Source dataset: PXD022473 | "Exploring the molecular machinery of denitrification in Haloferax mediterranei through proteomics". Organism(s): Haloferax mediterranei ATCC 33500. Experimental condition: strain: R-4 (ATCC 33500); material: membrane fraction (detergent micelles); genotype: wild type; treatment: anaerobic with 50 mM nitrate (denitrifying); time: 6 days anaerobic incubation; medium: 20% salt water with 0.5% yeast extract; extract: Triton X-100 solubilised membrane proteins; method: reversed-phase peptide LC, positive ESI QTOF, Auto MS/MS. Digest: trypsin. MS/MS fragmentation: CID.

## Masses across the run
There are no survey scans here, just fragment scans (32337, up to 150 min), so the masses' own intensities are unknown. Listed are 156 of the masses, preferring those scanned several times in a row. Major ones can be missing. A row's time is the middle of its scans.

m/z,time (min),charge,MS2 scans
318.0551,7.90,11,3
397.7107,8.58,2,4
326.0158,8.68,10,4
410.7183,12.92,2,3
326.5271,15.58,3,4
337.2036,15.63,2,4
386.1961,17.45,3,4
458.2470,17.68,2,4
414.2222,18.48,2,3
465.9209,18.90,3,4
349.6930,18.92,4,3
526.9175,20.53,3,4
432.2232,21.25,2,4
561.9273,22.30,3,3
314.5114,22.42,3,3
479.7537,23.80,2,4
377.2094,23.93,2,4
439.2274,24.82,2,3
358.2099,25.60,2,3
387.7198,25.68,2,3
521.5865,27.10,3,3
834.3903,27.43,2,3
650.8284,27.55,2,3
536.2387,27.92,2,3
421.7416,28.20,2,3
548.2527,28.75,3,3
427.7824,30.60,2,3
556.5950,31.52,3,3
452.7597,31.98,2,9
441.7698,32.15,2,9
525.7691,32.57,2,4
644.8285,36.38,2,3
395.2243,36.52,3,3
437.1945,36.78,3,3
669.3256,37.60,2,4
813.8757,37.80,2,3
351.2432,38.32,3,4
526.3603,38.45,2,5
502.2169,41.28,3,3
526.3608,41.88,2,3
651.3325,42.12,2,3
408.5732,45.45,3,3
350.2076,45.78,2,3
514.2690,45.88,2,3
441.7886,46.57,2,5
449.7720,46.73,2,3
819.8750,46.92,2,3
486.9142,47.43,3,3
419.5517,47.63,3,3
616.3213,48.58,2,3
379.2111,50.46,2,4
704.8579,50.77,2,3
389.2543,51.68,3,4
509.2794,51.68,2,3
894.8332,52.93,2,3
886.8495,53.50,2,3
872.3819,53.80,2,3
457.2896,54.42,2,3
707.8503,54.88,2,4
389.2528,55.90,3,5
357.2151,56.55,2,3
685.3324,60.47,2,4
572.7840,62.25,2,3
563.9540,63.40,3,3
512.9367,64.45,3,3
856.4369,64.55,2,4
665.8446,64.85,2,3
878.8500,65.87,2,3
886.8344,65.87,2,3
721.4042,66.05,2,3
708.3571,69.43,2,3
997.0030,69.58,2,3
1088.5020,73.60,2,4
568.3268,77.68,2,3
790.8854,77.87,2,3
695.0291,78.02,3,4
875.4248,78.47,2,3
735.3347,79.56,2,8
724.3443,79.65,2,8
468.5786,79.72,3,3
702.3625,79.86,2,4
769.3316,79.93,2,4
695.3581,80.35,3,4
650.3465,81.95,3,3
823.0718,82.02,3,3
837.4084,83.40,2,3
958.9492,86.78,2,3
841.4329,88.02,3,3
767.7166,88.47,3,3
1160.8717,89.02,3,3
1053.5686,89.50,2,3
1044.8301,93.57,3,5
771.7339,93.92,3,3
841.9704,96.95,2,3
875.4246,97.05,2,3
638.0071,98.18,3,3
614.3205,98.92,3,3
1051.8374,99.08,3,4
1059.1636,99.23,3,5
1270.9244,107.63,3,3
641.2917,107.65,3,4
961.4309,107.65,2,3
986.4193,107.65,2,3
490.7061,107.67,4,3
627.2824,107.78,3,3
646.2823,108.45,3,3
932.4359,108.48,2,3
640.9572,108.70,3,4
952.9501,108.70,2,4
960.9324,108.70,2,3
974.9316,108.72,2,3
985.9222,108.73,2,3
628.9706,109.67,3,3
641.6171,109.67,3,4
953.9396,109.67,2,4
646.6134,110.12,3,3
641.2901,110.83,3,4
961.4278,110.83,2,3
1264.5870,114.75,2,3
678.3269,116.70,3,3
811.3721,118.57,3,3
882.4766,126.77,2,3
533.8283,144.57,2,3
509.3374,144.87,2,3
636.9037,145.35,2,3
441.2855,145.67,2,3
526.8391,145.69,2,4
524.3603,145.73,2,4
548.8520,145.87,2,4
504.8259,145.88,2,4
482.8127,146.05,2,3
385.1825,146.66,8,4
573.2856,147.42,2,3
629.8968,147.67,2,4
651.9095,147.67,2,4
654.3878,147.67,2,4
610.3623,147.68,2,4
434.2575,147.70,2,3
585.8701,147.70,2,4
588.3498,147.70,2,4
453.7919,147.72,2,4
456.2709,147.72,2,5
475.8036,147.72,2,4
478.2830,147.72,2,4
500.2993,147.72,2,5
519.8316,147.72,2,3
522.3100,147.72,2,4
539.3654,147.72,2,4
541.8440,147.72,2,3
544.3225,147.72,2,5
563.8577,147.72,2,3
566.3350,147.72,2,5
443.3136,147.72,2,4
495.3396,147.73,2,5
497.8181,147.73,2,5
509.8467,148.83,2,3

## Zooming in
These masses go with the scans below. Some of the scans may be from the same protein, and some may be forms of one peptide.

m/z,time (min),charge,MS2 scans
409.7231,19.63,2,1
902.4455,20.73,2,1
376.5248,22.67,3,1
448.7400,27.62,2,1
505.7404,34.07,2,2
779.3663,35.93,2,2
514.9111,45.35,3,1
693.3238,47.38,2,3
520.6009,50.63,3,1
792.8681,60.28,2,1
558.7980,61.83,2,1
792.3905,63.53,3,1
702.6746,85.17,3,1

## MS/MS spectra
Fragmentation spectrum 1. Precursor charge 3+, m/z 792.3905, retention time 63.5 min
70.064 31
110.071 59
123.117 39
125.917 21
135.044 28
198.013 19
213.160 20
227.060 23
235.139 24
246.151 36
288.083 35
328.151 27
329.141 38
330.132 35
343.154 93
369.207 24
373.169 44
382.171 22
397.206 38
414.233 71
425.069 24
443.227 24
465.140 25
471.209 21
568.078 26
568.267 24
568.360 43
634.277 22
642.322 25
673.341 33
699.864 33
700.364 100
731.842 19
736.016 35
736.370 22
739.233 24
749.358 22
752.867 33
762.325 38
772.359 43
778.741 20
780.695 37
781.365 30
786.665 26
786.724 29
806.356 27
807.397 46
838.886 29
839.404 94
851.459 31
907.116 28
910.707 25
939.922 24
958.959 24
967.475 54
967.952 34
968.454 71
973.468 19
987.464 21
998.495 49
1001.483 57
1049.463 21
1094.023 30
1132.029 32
Peak assignments: 110.071 -> imm. H, 246.151 -> y2, 343.154 -> b4, 369.207 -> y7-H2O++, 731.842 -> y14++, 772.359 -> y15-H2O++, 781.365 -> y15++, 786.724 -> precursor-NH3+++, 838.886 -> y16++, 958.959 -> y19-NH3++, 967.475 -> y19++, 998.495 -> y10, 1094.023 -> y22-H2O++
ID: LGGDVGTVDVDVYSADGSHIATAR [0.60]; or something unlisted [0.40]
Source protein: Thioesterase (HFX_6373, I3RB83), if the peptide is right

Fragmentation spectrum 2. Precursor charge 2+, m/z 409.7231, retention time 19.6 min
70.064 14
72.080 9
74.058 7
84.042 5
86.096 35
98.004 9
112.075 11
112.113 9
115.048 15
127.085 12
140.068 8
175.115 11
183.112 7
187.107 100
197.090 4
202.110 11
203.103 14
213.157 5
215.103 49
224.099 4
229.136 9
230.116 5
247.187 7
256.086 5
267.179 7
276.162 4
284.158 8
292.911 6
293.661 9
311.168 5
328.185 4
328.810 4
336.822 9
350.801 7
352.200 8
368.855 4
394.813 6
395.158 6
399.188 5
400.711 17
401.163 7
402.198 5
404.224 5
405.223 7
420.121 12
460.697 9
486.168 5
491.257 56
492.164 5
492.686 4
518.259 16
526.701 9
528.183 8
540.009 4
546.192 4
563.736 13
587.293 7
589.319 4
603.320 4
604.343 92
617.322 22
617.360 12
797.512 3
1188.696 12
Peak assignments: 72.080 -> imm. V, 86.096 -> imm. L/I, 187.107 -> a2, 197.090 -> b2-H2O, 215.103 -> b2, 276.162 -> y2, 328.185 -> b3, 400.711 -> precursor-H2O++, 404.224 -> y3, 491.257 -> y4, 604.343 -> y5
ID: DVLSQTR [0.90]
Source protein: Major facilitator transporter (csbC, I3R1Y3)

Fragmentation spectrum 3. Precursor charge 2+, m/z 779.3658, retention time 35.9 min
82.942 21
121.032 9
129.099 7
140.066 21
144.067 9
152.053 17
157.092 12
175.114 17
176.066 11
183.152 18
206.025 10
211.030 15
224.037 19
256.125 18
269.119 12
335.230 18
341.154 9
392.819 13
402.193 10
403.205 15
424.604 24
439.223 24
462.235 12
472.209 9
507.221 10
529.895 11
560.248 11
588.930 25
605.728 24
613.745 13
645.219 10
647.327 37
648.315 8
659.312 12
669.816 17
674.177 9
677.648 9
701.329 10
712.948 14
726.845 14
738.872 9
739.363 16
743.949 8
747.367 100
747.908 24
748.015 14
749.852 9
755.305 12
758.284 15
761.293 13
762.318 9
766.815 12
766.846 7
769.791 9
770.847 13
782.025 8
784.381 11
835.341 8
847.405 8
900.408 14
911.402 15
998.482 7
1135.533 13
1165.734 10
Peak assignments: 403.205 -> y5, 560.248 -> b6, 647.327 -> y7, 659.312 -> b7, 701.329 -> y14++, 747.367 -> precursor-CH4SO++, 770.847 -> precursor-NH3++, 784.381 -> y8, 847.405 -> b9-CH4SO, 911.402 -> b9, 998.482 -> y10
ID: GVAM[+15.9949]NAVDHPFGGGGR [0.90]
Source protein: Large ribosomal subunit protein uL2 (rpl2P, I3R7Q6)

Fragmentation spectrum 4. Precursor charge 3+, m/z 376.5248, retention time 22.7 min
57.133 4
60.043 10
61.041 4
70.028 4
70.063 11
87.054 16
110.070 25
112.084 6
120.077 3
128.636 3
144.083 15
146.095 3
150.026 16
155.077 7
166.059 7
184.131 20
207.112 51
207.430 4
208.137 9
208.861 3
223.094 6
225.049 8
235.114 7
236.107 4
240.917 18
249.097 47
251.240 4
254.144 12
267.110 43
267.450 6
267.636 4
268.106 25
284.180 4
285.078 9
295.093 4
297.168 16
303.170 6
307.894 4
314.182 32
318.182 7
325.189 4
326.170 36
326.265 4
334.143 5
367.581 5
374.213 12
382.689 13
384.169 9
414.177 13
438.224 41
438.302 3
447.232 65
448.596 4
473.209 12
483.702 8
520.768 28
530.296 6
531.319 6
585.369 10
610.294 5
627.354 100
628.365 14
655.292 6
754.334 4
Peak assignments: 70.063 -> imm. P, 110.070 -> imm. H, 207.112 -> a2, 249.097 -> internal-EH-H2O, 267.110 -> internal-EH, 314.182 -> y6++, 325.189 -> internal-PGVA, 374.213 -> y3, 414.177 -> internal-FEH, 438.224 -> y8-H2O++, 447.232 -> y8++, 520.768 -> y9++, 530.296 -> y5, 627.354 -> y6, 655.292 -> b6
ID: SFEHPGVAQR [0.99]
Source protein: Digeranylgeranylglyceryl phosphate synthase (ubiA, I3R4P8)

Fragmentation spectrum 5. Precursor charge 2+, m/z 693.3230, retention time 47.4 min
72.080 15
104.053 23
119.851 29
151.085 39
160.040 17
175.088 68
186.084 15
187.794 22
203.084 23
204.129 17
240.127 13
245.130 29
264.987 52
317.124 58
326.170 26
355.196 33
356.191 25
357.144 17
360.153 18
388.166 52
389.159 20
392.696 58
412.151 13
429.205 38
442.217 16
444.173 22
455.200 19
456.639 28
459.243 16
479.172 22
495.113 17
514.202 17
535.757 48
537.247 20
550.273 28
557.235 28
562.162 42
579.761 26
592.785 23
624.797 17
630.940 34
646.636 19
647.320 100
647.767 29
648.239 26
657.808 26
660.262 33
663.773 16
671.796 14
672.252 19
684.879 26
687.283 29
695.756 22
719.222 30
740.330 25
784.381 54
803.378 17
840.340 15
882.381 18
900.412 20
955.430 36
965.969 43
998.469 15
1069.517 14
Relative to scan 3, the neutral mass is about 172.09 Da lighter. Recurring here: scan 3's y7, y8 and y10. Shifted by that mass: that scan's b6 to 388.166 (b4 here).
Peak assignments: 72.080 -> imm. V, 104.053 -> imm. M, 175.088 -> a2, 203.084 -> b2, 317.124 -> b3, 388.166 -> b4, 392.696 -> y8++, 550.273 -> y6, 647.320 -> y7, 657.808 -> y13++, 784.381 -> y8, 882.381 -> y9-NH3, 998.469 -> y10, 1069.517 -> y11
ID: AMNAVDHPFGGGGR [0.99]
Source protein: Large ribosomal subunit protein uL2 (rpl2P, I3R7Q6)

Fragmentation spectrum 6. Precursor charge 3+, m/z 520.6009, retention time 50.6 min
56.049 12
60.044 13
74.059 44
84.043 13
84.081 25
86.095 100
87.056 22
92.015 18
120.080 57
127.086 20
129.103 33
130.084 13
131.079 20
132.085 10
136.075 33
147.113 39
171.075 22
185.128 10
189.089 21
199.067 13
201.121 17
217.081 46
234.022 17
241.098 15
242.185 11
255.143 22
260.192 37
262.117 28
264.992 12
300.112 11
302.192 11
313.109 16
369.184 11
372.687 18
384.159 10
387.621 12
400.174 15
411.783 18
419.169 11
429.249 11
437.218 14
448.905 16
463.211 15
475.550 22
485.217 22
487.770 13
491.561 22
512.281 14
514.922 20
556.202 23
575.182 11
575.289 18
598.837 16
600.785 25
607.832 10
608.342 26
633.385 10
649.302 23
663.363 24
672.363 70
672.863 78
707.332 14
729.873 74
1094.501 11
Peak assignments: 74.059 -> y1++, 84.043 -> imm. E-H2O, 84.081 -> imm. K-NH3, 86.095 -> imm. L/I, 129.103 -> y1-H2O, 130.084 -> y1-NH3, 147.113 -> y1, 189.089 -> a2, 217.081 -> b2, 242.185 -> y2-H2O, 514.922 -> precursor-NH3+++, 598.837 -> y10-H2O++, 607.832 -> y10++, 663.363 -> y11-H2O++, 672.363 -> y11++, 672.863 -> y11++ isotope, 729.873 -> y12++
ID: TDEQIREELGEIK [0.90]
Source protein: Major facilitator transporter (csbC, I3R1Y3)

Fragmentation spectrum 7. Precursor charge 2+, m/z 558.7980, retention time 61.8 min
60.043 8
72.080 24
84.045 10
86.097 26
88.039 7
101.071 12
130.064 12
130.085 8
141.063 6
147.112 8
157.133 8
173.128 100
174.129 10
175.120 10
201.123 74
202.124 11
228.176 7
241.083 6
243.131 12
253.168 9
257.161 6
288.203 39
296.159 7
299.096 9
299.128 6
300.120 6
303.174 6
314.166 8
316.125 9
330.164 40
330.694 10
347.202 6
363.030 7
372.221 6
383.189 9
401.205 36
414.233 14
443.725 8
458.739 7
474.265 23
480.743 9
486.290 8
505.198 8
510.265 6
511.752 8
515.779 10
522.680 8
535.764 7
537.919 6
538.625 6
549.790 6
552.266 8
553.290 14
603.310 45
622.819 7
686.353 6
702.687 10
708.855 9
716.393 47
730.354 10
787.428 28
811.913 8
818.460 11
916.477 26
Peak assignments: 84.045 -> imm. E-H2O, 86.097 -> imm. L/I, 88.039 -> imm. D, 173.128 -> a2, 175.120 -> y1, 201.123 -> b2, 202.124 -> b2 isotope, 243.131 -> internal-LE, 288.203 -> y2, 330.164 -> b3, 383.189 -> b4-H2O, 401.205 -> b4, 458.739 -> y8++, 474.265 -> y4, 549.790 -> precursor-H2O++, 603.310 -> y5, 716.393 -> y6, 787.428 -> y7, 916.477 -> y8
ID: SLEAIEADLR [0.99]
Source protein: Major facilitator transporter (csbC, I3R1Y3)

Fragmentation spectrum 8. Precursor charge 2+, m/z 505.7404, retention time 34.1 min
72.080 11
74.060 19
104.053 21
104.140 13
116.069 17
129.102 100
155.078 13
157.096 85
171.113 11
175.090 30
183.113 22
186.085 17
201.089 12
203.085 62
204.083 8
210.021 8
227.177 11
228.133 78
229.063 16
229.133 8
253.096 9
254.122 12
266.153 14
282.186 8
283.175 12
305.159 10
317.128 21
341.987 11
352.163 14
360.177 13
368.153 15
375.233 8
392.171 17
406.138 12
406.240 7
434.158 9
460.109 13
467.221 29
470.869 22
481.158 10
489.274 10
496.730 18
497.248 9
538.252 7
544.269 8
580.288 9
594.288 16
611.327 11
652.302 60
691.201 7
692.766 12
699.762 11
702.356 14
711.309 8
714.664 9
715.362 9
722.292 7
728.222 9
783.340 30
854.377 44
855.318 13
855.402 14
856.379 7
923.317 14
Peak assignments: 72.080 -> imm. V, 104.053 -> imm. M, 116.069 -> y1, 129.102 -> a2, 157.096 -> b2, 171.113 -> internal-VA, 175.090 -> internal-AM-CO, 186.085 -> internal-NA, 203.085 -> internal-AM, 228.133 -> b3, 317.128 -> internal-AMN, 368.153 -> y3, 392.171 -> y7++, 467.221 -> y4, 496.730 -> precursor-H2O++, 538.252 -> y5, 652.302 -> y6, 783.340 -> y7, 854.377 -> y8
ID: GVAMNAVDHP [0.99]
Source protein: Large ribosomal subunit protein uL2 (rpl2P, I3R7Q6)

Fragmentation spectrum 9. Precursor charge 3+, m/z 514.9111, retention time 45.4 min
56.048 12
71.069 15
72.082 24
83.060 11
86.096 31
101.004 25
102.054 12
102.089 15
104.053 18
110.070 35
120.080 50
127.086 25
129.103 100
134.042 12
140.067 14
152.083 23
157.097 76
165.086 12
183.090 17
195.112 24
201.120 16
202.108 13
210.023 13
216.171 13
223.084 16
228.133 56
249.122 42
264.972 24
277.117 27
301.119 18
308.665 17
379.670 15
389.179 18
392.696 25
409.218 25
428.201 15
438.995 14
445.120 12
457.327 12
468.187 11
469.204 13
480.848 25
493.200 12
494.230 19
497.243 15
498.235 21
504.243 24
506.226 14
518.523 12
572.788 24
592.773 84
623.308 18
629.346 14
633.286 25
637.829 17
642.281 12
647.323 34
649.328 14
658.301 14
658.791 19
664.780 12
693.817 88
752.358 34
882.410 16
Peak assignments: 72.082 -> imm. V, 104.053 -> imm. M, 110.070 -> imm. H, 120.080 -> imm. F, 129.103 -> a2, 157.097 -> b2, 202.108 -> y5++, 228.133 -> b3, 392.696 -> y8++, 592.773 -> y12++, 647.323 -> y7, 658.301 -> y13++, 693.817 -> y14++
ID: GVAMN[+0.9840]AVDHPFGGGGR [0.45]; or something unlisted [0.55]
Source protein: Large ribosomal subunit protein uL2 (rpl2P, I3R7Q6), if the peptide is right

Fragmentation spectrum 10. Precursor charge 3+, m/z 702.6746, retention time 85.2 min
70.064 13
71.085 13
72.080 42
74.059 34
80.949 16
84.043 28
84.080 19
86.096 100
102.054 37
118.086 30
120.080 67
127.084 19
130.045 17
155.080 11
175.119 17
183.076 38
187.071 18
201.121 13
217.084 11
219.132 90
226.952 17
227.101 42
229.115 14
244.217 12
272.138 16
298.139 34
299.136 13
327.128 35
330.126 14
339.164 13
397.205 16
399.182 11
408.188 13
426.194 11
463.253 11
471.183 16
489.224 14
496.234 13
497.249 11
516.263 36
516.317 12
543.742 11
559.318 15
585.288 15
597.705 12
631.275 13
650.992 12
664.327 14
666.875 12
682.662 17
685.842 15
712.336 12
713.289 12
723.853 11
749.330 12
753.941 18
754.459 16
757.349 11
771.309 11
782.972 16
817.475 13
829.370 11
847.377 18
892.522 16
Peak assignments: none
ID: no confident match

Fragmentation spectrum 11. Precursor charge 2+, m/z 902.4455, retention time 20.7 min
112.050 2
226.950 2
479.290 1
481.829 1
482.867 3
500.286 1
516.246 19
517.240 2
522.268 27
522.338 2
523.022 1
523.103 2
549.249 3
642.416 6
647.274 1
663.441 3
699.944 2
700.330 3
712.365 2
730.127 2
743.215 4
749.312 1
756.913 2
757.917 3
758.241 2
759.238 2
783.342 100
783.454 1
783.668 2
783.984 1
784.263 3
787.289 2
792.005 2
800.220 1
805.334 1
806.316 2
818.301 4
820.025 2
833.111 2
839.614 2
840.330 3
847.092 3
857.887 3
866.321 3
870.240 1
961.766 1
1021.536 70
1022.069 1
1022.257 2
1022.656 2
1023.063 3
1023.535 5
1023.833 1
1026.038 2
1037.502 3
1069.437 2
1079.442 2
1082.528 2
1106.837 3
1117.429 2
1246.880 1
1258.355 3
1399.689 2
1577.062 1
Peak assignments: none
ID: no peptide assigned

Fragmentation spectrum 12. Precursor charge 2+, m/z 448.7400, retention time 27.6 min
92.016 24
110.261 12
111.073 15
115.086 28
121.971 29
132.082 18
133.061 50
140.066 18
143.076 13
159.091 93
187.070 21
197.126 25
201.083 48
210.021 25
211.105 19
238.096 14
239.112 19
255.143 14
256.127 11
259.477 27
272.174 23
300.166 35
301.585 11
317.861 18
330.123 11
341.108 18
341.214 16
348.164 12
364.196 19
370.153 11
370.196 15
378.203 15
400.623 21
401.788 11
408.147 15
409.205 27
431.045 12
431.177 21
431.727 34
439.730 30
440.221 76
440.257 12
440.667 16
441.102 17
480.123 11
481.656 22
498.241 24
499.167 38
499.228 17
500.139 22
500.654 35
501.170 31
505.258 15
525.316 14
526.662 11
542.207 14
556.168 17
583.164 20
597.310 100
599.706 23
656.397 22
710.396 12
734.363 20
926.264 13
Peak assignments: 159.091 -> imm. W, 272.174 -> a2, 300.166 -> b2, 439.730 -> precursor-H2O++, 440.221 -> precursor-NH3++, 498.241 -> y4, 597.310 -> y5, 710.396 -> y6
ID: WLVEHGR [0.95]
Source protein: Major facilitator transporter (csbC, I3R1Y3)

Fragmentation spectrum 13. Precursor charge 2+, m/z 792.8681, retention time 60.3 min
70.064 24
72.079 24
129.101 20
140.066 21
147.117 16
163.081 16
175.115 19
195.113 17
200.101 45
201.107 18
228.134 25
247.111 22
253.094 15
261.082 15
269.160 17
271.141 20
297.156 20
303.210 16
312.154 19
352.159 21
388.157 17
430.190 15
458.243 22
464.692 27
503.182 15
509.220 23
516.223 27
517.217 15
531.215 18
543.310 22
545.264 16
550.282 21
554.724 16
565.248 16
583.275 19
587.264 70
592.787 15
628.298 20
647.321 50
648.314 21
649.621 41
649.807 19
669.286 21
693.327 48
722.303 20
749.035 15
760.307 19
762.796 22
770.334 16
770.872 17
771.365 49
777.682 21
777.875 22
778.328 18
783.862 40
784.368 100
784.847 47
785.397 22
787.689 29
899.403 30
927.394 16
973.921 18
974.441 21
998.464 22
Peak assignments: 70.064 -> imm. P, 72.079 -> imm. V, 200.101 -> b2, 271.141 -> b3, 352.159 -> internal-VDH, 516.223 -> b5, 550.282 -> y6, 583.275 -> y12-H2O++, 587.264 -> b6, 647.321 -> y7, 693.327 -> y14++, 783.862 -> precursor-H2O++, 784.368 -> precursor-NH3++, 899.403 -> y9, 998.464 -> y10
ID: [+43.0058]-GVAMNAVDHPFGGGGR [0.40]; or something unlisted [0.60]
Source protein: Large ribosomal subunit protein uL2 (rpl2P, I3R7Q6), if the peptide is right

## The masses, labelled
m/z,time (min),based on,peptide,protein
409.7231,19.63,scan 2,DVLSQTR,csbC
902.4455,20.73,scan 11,unlabelled,-
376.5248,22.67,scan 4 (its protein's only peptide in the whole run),SFEHPGVAQR,ubiA (rests on one peptide)
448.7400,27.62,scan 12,WLVEHGR,csbC
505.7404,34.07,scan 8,GVAMNAVDHP,rpl2P
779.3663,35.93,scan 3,GVAM[+15.9949]NAVDHPFGGGGR,rpl2P
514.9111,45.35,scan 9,GVAMN[+0.9840]AVDHPFGGGGR (only a guess),"rpl2P, if the peptide is right"
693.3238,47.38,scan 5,AMNAVDHPFGGGGR,rpl2P
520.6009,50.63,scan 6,TDEQIREELGEIK,csbC
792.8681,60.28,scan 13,[+43.0058]-GVAMNAVDHPFGGGGR (only a guess),"rpl2P, if the peptide is right"
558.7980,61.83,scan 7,SLEAIEADLR,csbC
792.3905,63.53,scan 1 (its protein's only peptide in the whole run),LGGDVGTVDVDVYSADGSHIATAR (uncertain),"Thioesterase (I3RB83), if the peptide is right (rests on one peptide)"
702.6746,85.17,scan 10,unlabelled,-

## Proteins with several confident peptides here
- Scans 2, 6, 7 and 12: 4 peptides of Major facilitator transporter (csbC, I3R1Y3). These scans cover residues 200-206, 212-231 and 443-452 of its 473 residues.
- Scans 3, 5 and 8: 3 peptides of Large ribosomal subunit protein uL2 (rpl2P, I3R7Q6). These scans cover residues 191-206 of its 241 residues. Scans 9 and 13 may belong here too.